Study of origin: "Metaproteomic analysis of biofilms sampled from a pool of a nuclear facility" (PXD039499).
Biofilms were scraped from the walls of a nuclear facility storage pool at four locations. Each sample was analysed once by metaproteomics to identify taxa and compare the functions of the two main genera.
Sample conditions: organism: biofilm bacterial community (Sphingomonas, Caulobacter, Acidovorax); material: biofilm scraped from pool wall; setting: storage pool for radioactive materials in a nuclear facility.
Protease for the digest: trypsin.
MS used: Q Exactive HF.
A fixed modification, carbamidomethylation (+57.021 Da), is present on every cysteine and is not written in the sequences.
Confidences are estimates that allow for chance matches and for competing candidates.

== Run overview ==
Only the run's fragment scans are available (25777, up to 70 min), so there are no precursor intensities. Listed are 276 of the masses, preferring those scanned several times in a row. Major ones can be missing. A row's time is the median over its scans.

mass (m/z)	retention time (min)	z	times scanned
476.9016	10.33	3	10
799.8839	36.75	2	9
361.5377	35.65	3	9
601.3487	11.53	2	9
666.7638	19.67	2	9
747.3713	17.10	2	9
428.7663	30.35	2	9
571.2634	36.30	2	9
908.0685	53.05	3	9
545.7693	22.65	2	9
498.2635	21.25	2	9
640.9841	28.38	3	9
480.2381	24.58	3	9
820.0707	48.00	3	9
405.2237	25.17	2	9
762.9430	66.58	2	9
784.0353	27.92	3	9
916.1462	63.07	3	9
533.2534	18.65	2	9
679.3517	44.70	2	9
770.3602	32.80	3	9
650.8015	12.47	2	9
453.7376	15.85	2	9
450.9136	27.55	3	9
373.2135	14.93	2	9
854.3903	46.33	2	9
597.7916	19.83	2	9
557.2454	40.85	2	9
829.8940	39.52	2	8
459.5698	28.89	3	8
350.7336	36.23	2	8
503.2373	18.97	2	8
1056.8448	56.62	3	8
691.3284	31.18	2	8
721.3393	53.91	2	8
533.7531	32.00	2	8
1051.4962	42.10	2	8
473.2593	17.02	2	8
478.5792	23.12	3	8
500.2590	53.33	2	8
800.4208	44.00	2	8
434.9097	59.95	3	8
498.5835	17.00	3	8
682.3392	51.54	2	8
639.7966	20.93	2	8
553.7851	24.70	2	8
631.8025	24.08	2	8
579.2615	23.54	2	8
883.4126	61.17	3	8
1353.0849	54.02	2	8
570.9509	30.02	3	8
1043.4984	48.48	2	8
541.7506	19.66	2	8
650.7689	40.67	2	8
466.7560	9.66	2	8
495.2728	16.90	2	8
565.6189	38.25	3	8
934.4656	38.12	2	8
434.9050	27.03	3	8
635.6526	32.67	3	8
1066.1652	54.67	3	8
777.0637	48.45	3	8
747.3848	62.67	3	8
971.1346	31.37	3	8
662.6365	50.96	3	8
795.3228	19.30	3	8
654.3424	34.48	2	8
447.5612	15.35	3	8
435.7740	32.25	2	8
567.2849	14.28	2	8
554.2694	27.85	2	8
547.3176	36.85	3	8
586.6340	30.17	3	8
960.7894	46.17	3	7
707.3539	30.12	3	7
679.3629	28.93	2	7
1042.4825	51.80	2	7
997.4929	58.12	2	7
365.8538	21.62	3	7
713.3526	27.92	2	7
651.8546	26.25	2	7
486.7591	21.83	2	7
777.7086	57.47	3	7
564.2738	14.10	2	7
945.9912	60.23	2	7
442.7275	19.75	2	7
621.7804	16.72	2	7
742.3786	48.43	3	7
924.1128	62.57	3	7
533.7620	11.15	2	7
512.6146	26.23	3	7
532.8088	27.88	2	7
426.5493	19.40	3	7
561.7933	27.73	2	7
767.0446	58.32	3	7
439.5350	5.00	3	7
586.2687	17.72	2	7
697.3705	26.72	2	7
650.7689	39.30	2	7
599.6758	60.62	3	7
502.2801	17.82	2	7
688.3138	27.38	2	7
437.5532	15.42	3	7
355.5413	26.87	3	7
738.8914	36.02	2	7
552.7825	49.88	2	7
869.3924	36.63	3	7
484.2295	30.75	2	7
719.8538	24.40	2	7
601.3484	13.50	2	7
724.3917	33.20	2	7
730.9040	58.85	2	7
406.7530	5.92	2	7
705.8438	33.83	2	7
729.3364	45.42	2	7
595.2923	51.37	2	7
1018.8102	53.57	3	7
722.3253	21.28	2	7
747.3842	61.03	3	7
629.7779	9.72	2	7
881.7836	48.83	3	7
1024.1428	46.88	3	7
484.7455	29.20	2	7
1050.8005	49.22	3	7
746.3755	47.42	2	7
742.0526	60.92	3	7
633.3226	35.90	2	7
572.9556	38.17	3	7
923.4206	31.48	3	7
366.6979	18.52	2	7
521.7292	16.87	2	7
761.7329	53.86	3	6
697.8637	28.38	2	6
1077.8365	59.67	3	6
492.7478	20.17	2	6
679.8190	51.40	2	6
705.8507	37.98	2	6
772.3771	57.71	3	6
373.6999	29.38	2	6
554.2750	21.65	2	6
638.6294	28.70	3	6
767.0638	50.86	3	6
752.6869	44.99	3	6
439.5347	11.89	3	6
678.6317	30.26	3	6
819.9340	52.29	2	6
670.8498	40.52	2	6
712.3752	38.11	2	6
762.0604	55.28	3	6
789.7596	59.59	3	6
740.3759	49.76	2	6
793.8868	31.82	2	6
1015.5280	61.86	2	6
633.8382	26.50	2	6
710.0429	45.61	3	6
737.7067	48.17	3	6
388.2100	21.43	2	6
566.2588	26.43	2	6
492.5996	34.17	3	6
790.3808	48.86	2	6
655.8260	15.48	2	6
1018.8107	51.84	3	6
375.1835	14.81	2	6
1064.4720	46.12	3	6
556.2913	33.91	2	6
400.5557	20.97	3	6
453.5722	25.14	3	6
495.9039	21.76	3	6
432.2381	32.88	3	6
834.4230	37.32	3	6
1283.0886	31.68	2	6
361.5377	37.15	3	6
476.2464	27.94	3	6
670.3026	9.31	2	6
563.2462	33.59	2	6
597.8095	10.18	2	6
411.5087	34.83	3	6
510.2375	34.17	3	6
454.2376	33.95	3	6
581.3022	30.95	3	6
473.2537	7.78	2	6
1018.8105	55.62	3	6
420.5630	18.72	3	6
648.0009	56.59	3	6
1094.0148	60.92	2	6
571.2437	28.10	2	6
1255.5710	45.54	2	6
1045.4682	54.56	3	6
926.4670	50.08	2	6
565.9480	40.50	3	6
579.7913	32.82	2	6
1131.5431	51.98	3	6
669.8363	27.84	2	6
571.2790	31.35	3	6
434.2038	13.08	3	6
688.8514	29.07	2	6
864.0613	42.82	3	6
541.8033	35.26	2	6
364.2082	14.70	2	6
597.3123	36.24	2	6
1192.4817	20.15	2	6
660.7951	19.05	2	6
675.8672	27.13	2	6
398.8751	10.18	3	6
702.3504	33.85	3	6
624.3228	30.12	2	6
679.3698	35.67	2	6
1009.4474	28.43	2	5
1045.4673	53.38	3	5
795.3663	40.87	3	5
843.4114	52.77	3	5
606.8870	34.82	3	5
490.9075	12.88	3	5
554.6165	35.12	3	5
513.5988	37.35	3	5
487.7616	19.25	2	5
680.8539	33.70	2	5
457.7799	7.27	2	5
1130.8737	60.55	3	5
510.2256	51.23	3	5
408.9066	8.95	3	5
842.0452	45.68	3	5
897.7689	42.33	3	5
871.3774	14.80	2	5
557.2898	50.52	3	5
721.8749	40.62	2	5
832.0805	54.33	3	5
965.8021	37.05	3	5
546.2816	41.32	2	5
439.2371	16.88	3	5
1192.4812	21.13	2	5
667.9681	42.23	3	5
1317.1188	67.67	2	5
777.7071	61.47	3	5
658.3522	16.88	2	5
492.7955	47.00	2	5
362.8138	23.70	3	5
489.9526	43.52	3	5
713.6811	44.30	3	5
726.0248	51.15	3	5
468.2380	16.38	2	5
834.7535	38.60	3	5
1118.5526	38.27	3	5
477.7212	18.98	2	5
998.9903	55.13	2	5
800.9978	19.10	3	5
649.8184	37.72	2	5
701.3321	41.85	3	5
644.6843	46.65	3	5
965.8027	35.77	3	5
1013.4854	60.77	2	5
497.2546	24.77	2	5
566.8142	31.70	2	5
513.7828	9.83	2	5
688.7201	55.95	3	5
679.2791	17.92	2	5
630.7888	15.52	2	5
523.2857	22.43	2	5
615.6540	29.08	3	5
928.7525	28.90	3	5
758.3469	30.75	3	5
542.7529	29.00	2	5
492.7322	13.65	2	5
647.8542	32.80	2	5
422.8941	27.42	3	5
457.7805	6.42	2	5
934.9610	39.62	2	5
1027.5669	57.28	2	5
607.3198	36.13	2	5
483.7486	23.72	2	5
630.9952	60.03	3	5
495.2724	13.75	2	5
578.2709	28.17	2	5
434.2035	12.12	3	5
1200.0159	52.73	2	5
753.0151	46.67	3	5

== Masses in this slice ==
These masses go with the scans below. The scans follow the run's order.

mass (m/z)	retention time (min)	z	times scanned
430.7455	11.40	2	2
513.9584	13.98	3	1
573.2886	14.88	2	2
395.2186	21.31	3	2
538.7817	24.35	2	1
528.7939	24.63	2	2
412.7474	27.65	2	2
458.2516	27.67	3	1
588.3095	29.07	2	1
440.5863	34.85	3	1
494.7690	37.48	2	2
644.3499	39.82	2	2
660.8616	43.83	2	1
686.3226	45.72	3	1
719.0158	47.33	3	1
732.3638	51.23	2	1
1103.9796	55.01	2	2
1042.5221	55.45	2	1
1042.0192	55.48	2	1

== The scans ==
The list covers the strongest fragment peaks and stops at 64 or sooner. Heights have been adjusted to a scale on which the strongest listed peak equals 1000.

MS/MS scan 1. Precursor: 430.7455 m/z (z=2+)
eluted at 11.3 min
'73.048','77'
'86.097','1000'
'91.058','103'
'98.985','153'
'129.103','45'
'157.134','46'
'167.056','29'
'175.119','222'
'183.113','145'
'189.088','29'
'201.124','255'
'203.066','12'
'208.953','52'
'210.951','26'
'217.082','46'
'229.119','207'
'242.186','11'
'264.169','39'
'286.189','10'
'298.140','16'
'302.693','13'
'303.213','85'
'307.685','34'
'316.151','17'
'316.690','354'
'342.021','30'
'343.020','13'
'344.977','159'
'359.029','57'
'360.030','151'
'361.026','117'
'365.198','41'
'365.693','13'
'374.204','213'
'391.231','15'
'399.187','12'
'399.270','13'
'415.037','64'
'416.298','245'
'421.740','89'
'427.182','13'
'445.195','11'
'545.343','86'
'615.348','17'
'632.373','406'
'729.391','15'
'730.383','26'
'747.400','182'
Peak assignments:
175.119	y1 +R
303.213	y2 +K
416.298	y3 +L
545.343	y4 +E
632.373	y5 +S
316.690	y5(2+)
747.400	y6 +D
374.204	y6(2+)
229.119	b2 +ID
316.151	b3 +S
445.195	b4 +E
286.189	y2-NH3
399.270	y3-NH3
264.169	y4-H2O(2+)
615.348	y5-NH3
307.685	y5-H2O(2+)
729.391	y6-H2O
365.198	y6-H2O(2+)
365.693	y6-NH3(2+)
298.140	b3-H2O
427.182	b4-H2O
201.124	a2
421.740	precursor-H2O(2+)
189.088	internal-SE-CO
203.066	internal-DS
217.082	internal-SE
242.186	internal-LK
86.097	imm(L/I)
Plausible peptides:
#1 IDSELKR (99%)

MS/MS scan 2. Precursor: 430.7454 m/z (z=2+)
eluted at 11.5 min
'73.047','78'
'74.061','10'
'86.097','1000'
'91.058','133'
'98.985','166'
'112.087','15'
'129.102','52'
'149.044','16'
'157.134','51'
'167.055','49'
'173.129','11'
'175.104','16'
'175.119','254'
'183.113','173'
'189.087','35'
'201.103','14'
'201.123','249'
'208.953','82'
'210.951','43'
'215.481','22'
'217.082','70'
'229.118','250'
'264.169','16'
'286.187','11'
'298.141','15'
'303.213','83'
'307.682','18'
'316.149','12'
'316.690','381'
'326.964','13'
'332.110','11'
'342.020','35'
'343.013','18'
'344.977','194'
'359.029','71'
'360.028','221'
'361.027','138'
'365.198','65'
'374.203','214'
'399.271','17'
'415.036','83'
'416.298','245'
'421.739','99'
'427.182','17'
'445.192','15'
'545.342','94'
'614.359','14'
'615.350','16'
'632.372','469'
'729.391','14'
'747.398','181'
The same precursor as scan 1 and at about the same time. Shared peaks include scan 1's y1, y2, y3, y4, y5, y5(2+), y6 and y6(2+).
Peak assignments:
175.119	y1 +R
303.213	y2 +K
416.298	y3 +L
545.342	y4 +E
632.372	y5 +S
316.690	y5(2+)
747.398	y6 +D
374.203	y6(2+)
229.118	b2 +ID
316.149	b3 +S
445.192	b4 +E
286.187	y2-NH3
399.271	y3-NH3
264.169	y4-H2O(2+)
614.359	y5-H2O
615.350	y5-NH3
307.682	y5-H2O(2+)
729.391	y6-H2O
365.198	y6-H2O(2+)
298.141	b3-H2O
427.182	b4-H2O
201.123	a2
421.739	precursor-H2O(2+)
189.087	internal-SE-CO
217.082	internal-SE
332.110	internal-DSE
86.097	imm(L/I)
112.087	imm(R-NH3)
Plausible peptides:
#1 IDSELKR (99%)

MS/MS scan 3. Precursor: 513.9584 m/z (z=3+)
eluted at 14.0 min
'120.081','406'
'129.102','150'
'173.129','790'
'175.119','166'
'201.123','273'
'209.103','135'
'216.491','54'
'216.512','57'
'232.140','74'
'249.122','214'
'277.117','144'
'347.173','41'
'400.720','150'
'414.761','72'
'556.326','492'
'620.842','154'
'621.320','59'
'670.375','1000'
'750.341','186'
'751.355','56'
Peak assignments:
175.119	y1 +R
414.761	y7(2+)
556.326	y10(2+) +PAD
620.842	y11(2+) +E
670.375	y12(2+) +V
201.123	b2 +TV
173.129	a2
Plausible peptides:
#1 TVVEPADRNAAIKR (90%)

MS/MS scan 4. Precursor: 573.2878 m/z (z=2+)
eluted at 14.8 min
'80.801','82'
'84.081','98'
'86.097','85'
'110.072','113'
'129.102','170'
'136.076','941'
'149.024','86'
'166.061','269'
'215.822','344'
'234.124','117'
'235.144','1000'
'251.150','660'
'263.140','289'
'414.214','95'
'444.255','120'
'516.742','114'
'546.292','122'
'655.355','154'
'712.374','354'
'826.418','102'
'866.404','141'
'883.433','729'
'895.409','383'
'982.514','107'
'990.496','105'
Peak assignments:
444.255	y4
655.355	y6 +PN
712.374	y7 +G
826.418	y8 +N
883.433	y9 +G
982.514	y10 +V
263.140	b2 +YV
866.404	y9-NH3
235.144	a2
136.076	imm(Y)
Plausible peptides:
#1 YVGNGPNPATR (99%)

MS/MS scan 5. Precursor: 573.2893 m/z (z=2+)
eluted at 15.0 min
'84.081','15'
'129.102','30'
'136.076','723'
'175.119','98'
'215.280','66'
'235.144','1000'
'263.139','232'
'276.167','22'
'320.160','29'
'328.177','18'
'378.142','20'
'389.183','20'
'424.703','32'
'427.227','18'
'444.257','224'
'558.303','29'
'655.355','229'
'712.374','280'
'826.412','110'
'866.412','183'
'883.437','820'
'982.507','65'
The same precursor as scan 4 and at about the same time. Recurring here: that scan's b2, y4, y6, y7, y8, y9 and y10.
Peak assignments:
175.119	y1 +R
276.167	y2 +T
444.257	y4 +PA
558.303	y5 +N
655.355	y6 +P
328.177	y6(2+)
712.374	y7 +G
826.412	y8 +N
883.437	y9 +G
982.507	y10 +V
263.139	b2 +YV
320.160	b3 +G
427.227	y4-NH3
866.412	y9-NH3
235.144	a2
136.076	imm(Y)
Plausible peptides:
#1 YVGNGPNPATR (99%)

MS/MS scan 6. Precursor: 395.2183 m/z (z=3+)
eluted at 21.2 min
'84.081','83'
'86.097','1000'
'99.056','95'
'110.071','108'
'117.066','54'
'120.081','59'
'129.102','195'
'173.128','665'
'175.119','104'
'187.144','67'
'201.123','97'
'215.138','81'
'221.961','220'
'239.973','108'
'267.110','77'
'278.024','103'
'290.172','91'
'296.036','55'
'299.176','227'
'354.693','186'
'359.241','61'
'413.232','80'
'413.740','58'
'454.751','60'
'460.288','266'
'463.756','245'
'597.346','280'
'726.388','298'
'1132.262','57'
Peak assignments:
175.119	y1 +R
359.241	y3 +LA
460.288	y4 +T
597.346	y5 +H
299.176	y5(2+)
726.388	y6 +E
413.232	y7(2+) +V
463.756	y8(2+) +T
290.172	y5-H2O(2+)
354.693	y6-H2O(2+)
454.751	y8-H2O(2+)
117.066	a2
173.128	internal-SI-CO
187.144	internal-IT-CO
201.123	internal-SI
215.138	internal-IT
267.110	internal-EH
86.097	imm(L/I)
110.071	imm(H)
Plausible peptides:
#1 GSITVEHTLAR (99%)

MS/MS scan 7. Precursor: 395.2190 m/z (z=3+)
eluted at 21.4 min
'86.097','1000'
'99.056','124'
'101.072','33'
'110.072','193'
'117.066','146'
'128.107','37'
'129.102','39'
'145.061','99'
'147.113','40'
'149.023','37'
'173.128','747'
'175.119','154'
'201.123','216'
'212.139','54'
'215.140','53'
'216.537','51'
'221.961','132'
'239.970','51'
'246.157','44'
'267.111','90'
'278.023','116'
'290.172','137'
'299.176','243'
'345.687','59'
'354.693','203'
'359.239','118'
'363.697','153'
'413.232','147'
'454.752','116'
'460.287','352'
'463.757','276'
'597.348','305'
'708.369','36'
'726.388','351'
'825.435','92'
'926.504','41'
The same precursor as scan 6 and at about the same time. The peaks in common include that scan's y1, y3, y4, y5, y5(2+), y6, y7(2+) and y8(2+).
Peak assignments:
175.119	y1 +R
246.157	y2 +A
359.239	y3 +L
460.287	y4 +T
597.348	y5 +H
299.176	y5(2+)
726.388	y6 +E
363.697	y6(2+)
413.232	y7(2+) +V
926.504	y8 +T
463.757	y8(2+)
145.061	b2 +GS
290.172	y5-H2O(2+)
354.693	y6-H2O(2+)
454.752	y8-H2O(2+)
117.066	a2
173.128	internal-SI-CO
201.123	internal-SI
215.140	internal-IT
267.111	internal-EH
86.097	imm(L/I)
110.072	imm(H)
Plausible peptides:
#1 GSITVEHTLAR (99%)

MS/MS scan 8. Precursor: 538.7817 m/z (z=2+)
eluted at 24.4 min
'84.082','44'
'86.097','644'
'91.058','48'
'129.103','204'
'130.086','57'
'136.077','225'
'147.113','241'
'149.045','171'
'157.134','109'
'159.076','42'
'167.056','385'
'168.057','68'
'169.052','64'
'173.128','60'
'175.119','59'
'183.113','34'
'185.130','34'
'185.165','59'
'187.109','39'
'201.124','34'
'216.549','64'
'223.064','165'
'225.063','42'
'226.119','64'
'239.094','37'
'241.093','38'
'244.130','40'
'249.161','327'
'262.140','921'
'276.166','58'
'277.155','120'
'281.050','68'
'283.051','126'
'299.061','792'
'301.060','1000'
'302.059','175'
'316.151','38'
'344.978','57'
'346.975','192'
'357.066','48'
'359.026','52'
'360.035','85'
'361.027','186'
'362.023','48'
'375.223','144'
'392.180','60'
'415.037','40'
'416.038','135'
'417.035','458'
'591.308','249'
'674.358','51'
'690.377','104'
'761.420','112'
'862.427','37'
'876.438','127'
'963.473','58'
Peak assignments:
175.119	y1 +R
276.166	y2 +T
591.308	y5 +SVE
690.377	y6 +V
761.420	y7 +A
876.438	y8 +D
963.473	y9 +S
201.124	b2 +LS
316.151	b3 +D
183.113	b2-H2O
173.128	a2
86.097	imm(L/I)
Plausible peptides:
#1 LSDAVSVETR (99%)

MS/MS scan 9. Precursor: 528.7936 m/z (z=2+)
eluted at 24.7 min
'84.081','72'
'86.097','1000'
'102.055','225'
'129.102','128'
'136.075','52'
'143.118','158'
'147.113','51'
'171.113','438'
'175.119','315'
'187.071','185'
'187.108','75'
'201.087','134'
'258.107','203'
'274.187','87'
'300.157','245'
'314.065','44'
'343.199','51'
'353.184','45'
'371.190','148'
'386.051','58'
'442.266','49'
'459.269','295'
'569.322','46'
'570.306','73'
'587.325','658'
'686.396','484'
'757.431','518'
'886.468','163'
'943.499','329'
Peak assignments:
175.119	y1 +R
274.187	y2 +V
459.269	y4 +NA
587.325	y5 +Q
686.396	y6 +V
757.431	y7 +A
886.468	y8 +E
943.499	y9 +G
171.113	b2 +LG
300.157	b3 +E
371.190	b4 +A
570.306	y5-NH3
353.184	b4-H2O
143.118	a2
343.199	a4
187.071	internal-GE
201.087	internal-EA
258.107	internal-GEA
86.097	imm(L/I)
102.055	imm(E)
Plausible peptides:
#1 LGEAVQNAVR (99%)

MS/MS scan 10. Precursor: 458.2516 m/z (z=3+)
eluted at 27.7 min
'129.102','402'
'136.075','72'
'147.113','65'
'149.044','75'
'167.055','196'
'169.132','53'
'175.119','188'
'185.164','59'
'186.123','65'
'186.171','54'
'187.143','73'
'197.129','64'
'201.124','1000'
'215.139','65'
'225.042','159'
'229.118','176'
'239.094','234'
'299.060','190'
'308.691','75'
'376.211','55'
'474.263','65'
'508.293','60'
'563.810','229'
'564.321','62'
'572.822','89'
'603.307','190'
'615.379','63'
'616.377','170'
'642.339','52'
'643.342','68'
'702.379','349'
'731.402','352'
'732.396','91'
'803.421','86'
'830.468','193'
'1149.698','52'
Peak assignments:
175.119	y1 +R
616.377	y5
308.691	y5(2+)
731.402	y6 +D
830.468	y7 +V
508.293	y9(2+) +GK
572.822	y10(2+) +E
229.118	b2 +DI
642.339	b6
563.810	y10-H2O(2+)
201.124	a2
186.123	internal-GK
Plausible peptides:
#1 DIEGKVDAELKR (99%)

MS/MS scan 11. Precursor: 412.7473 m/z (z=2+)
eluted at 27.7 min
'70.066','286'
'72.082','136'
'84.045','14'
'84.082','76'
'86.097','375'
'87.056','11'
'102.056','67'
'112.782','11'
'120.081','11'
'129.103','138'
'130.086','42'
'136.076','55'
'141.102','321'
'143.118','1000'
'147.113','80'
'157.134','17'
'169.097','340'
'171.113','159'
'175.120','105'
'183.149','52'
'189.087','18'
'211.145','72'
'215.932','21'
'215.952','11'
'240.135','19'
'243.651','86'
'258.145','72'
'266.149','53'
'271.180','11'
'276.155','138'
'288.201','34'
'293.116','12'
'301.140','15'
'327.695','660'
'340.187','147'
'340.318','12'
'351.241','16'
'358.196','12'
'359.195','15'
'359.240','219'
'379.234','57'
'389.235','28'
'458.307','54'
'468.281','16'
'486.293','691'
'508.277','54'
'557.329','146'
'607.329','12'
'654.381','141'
Peak assignments:
147.113	y1 +K
276.155	y2 +E
389.235	y3 +I
486.293	y4 +P
243.651	y4(2+)
557.329	y5 +A
654.381	y6 +P
327.695	y6(2+)
171.113	b2 +GL
129.103	y1-H2O
130.086	y1-NH3
258.145	y2-H2O
468.281	y4-H2O
143.118	a2
141.102	internal-PA-CO
169.097	internal-PA
183.149	internal-LP-CO
211.145	internal-LP
266.149	internal-PAP
340.187	internal-PIE
379.234	internal-LPAP
508.277	internal-PAPIE
70.066	imm(P)
84.045	imm(E-H2O)
84.082	imm(K-NH3)
86.097	imm(L/I)
102.056	imm(E)
Plausible peptides:
#1 GLPAPIEK (95%)

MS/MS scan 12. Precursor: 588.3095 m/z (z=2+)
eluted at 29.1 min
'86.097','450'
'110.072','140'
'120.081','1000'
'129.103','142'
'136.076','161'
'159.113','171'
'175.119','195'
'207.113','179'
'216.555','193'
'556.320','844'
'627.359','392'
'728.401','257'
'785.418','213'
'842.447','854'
Peak assignments:
175.119	y1 +R
556.320	y5
627.359	y6 +A
728.401	y7 +T
785.418	y8 +G
842.447	y9 +G
159.113	a2
120.081	imm(F)
Plausible peptides:
#1 VSFGGTAPANVR (99%)

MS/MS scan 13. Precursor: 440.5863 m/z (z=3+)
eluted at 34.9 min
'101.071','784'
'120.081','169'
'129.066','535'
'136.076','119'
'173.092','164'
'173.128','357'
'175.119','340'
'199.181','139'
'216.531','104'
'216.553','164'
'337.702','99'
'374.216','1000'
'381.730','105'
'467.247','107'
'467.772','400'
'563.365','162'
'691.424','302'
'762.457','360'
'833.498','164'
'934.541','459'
Peak assignments:
175.119	y1 +R
563.365	y4 +FLK
691.424	y5 +Q
762.457	y6 +A
381.730	y6(2+)
833.498	y7 +A
934.541	y8 +T
467.772	y8(2+)
129.066	b2 +GA
337.702	y5-NH3(2+)
101.071	a2
173.092	internal-TA
120.081	imm(F)
Plausible peptides:
#1 GAGSITAAQFLKR (99%)

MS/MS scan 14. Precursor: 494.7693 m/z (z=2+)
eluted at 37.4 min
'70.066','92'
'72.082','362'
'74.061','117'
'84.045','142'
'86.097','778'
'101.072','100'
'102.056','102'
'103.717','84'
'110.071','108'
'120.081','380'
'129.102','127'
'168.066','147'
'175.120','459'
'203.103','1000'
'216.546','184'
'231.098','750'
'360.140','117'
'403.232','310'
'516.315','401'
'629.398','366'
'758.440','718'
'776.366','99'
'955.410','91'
Peak assignments:
175.120	y1 +R
403.232	y3 +LD
516.315	y4 +L
629.398	y5 +L
758.440	y6 +E
231.098	b2 +TE
360.140	b3 +E
74.061	a1
203.103	a2
84.045	imm(E-H2O)
86.097	imm(L/I)
102.056	imm(E)
Plausible peptides:
#1 TEELLLDR (99%)

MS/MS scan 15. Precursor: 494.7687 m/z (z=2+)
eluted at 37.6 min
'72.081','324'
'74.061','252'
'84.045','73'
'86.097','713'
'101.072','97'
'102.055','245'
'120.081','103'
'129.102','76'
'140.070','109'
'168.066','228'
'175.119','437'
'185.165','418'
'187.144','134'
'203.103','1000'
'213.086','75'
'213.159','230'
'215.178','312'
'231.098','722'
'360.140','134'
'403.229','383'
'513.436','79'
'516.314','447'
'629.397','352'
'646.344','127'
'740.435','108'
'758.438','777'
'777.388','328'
The same precursor as scan 14 and at about the same time. The peaks in common include scan 14's b2, b3, y1, y3, y4, y5 and y6.
Peak assignments:
175.119	y1 +R
403.229	y3 +LD
516.314	y4 +L
629.397	y5 +L
758.438	y6 +E
231.098	b2 +TE
360.140	b3 +E
740.435	y6-H2O
213.086	b2-H2O
74.061	a1
203.103	a2
84.045	imm(E-H2O)
86.097	imm(L/I)
102.055	imm(E)
Plausible peptides:
#1 TEELLLDR (99%)

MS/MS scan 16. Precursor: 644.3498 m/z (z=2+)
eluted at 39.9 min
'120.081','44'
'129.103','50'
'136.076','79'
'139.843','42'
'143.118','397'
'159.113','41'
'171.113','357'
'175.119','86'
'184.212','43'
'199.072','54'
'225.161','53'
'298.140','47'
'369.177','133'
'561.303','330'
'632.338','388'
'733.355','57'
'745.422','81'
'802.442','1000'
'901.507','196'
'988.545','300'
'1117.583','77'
Peak assignments:
175.119	y1 +R
561.303	y5
632.338	y6 +A
745.422	y7 +L
802.442	y8 +G
901.507	y9 +V
988.545	y10 +S
1117.583	y11 +E
171.113	b2 +GL
369.177	b4-H2O
143.118	a2
Plausible peptides:
#1 GLESVGLAGETVR (99%)

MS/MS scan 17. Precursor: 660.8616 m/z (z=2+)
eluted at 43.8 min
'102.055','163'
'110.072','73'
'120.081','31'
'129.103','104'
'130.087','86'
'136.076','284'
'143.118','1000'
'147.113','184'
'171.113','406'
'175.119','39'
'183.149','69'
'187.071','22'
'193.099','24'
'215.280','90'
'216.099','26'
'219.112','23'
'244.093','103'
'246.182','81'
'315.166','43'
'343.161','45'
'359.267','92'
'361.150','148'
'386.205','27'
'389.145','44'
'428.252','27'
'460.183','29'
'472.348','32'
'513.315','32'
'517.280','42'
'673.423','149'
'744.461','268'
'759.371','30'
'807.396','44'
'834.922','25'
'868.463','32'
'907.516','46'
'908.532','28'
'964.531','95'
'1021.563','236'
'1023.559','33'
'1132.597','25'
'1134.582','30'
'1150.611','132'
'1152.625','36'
Peak assignments:
147.113	y1 +K
246.182	y2 +V
359.267	y3 +L
472.348	y4 +L
673.423	y6 +NS
744.461	y7 +A
907.516	y8 +Y
1021.563	y10 +GG
1150.611	y11 +E
171.113	b2 +GI
129.103	y1-H2O
130.087	y1-NH3
1132.597	y11-H2O
143.118	a2
187.071	internal-EG
244.093	internal-EGG
315.166	internal-NSL
386.205	internal-ANSL
428.252	internal-NSLL
102.055	imm(E)
136.076	imm(Y)
Plausible peptides:
#1 GIEGGYANSLLVK (99%)

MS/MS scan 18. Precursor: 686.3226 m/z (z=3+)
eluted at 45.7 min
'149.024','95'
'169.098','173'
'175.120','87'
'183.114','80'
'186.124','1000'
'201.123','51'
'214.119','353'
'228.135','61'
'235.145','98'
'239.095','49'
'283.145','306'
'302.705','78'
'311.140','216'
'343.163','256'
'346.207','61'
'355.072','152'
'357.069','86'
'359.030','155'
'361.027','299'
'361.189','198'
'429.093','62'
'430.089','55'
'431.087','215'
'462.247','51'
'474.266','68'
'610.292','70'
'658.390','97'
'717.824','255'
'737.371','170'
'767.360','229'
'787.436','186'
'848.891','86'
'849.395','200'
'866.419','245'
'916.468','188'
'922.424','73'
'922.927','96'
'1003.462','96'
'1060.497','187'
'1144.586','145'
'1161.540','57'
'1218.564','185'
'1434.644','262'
Peak assignments:
175.120	y1 +R
462.247	y3 +TW
737.371	y5 +FQ
866.419	y6 +E
1003.462	y7 +H
1060.497	y8 +G
1161.540	y9 +T
1218.564	y10 +G
1434.644	y12 +SE
717.824	y12(2+)
767.360	y13(2+) +V
922.424	y15(2+) +FY
214.119	b2 +NV
361.189	b3 +F
848.891	b15(2+)
849.395	y6-NH3
186.124	a2
283.145	internal-FY-CO
311.140	internal-FY
922.927	y15(2+) isotope
Plausible peptides:
#1 NVFYVSEGTGHEFQTWR (99%)
Further peaks fit a co-eluting peptide: LNDLEEALQQAK (2+), giving b2 228.135, b3 343.163, y3 346.207, y4 474.266, y6 658.390, y7 787.436, y10 1144.586

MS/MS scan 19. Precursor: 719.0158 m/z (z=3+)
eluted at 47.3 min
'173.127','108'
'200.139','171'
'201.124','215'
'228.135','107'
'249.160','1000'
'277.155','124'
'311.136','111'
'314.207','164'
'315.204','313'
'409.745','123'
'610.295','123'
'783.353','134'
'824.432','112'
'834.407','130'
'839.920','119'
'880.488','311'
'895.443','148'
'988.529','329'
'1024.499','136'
Peak assignments: no assignments
Plausible peptides: unassigned

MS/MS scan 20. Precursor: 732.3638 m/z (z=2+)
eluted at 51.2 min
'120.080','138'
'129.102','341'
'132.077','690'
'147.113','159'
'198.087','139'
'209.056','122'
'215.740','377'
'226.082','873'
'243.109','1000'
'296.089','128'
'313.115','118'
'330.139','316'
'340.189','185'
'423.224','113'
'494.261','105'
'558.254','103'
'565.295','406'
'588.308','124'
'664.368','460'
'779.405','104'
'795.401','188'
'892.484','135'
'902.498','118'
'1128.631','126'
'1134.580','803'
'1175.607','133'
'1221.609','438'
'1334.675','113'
Peak assignments:
147.113	y1 +K
423.224	y3 +FE
494.261	y4 +A
565.295	y5 +A
664.368	y6 +V
795.401	y7 +M
1134.580	y10 +PEL
1221.609	y11 +S
243.109	b2 +NQ
330.139	b3 +S
129.102	y1-H2O
226.082	b2-NH3
313.115	b3-NH3
120.080	imm(F)
Plausible peptides:
#1 NQSPELMVAAFEK (99%)

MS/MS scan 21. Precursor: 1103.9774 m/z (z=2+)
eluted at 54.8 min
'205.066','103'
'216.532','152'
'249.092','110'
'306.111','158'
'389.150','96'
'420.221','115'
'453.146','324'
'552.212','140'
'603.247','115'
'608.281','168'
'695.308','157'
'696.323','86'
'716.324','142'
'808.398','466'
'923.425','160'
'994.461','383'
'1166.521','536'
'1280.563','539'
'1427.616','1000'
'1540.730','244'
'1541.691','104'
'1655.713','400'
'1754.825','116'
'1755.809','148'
Peak assignments:
420.221	y4
608.281	y6 +GM
695.308	y7 +S
808.398	y8 +L
923.425	y9 +D
994.461	y10 +A
1166.521	y12 +GD
1280.563	y13 +N
1427.616	y14 +F
1540.730	y15 +I
1655.713	y16 +D
1754.825	y17 +V
249.092	b2 +TM[+15.9949]
306.111	b3 +G
453.146	b4 +M[+15.9949]
552.212	b5 +V
389.150	b4-CH4SO
603.247	b6-CH4SO
716.324	b7-CH4SO
205.066	internal-M[+15.9949]G
Plausible peptides:
#1 TM[+15.9949]GM[+15.9949]VDIFNGDADLSGMTGSR (99%)

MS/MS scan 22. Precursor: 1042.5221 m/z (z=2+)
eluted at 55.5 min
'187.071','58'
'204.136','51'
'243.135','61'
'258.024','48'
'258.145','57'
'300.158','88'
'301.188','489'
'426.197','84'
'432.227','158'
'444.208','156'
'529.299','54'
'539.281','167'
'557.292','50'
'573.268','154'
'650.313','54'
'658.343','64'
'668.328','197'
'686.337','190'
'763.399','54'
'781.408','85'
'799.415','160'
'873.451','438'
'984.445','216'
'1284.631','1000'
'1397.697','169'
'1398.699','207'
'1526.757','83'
Peak assignments:
204.136	y2 +GK
301.188	y3 +P
432.227	y4 +M
873.451	y9
1284.631	y13
1397.697	y14 +L
1526.757	y15 +E
258.145	b3 +SGL
444.208	b5 +GE
557.292	b6 +L
686.337	b7 +E
799.415	b8 +L
426.197	b5-H2O
539.281	b6-H2O
668.328	b7-H2O
781.408	b8-H2O
529.299	a6
658.343	a7
187.071	internal-GE
243.135	internal-EL
300.158	internal-LGE
573.268	internal-PGSSIM
1398.699	y14 isotope
Plausible peptides:
#1 SGLGELELPANEPGSSIMPGK as its M+1 isotope (90%)

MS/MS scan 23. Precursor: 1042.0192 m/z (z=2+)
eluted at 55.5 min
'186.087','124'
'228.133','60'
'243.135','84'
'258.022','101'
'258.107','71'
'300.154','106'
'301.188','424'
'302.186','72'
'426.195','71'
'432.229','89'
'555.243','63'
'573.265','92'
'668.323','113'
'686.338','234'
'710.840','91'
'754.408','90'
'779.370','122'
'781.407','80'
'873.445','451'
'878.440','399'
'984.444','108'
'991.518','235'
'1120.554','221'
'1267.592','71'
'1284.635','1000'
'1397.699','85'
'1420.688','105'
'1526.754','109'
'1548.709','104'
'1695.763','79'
Peak assignments:
301.188	y3 +PGK
432.229	y4 +M
873.445	y9
1284.635	y13
1526.754	y15 +EL
686.338	b7
1267.592	y13-NH3
426.195	b5-H2O
668.323	b7-H2O
781.407	b8-H2O
186.087	internal-AN
228.133	internal-GLG
243.135	internal-EL
300.154	internal-LGE
Plausible peptides:
#1 SGLGELELPANEPGSSIMPGK (90%)

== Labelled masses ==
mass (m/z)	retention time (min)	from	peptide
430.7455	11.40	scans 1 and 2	IDSELKR
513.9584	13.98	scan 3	TVVEPADRNAAIKR
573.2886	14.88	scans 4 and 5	YVGNGPNPATR
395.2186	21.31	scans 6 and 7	GSITVEHTLAR
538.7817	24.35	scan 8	LSDAVSVETR
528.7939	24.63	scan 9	LGEAVQNAVR
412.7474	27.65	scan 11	GLPAPIEK
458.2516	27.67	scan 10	DIEGKVDAELKR
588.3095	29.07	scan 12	VSFGGTAPANVR
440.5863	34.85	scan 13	GAGSITAAQFLKR
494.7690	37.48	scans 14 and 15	TEELLLDR
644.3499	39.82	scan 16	GLESVGLAGETVR
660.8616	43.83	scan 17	GIEGGYANSLLVK
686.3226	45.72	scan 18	NVFYVSEGTGHEFQTWR
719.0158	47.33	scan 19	no label
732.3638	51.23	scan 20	NQSPELMVAAFEK
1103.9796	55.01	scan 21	TM[+15.9949]GM[+15.9949]VDIFNGDADLSGMTGSR
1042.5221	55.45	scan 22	SGLGELELPANEPGSSIMPGK as its M+1 isotope
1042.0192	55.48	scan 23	SGLGELELPANEPGSSIMPGK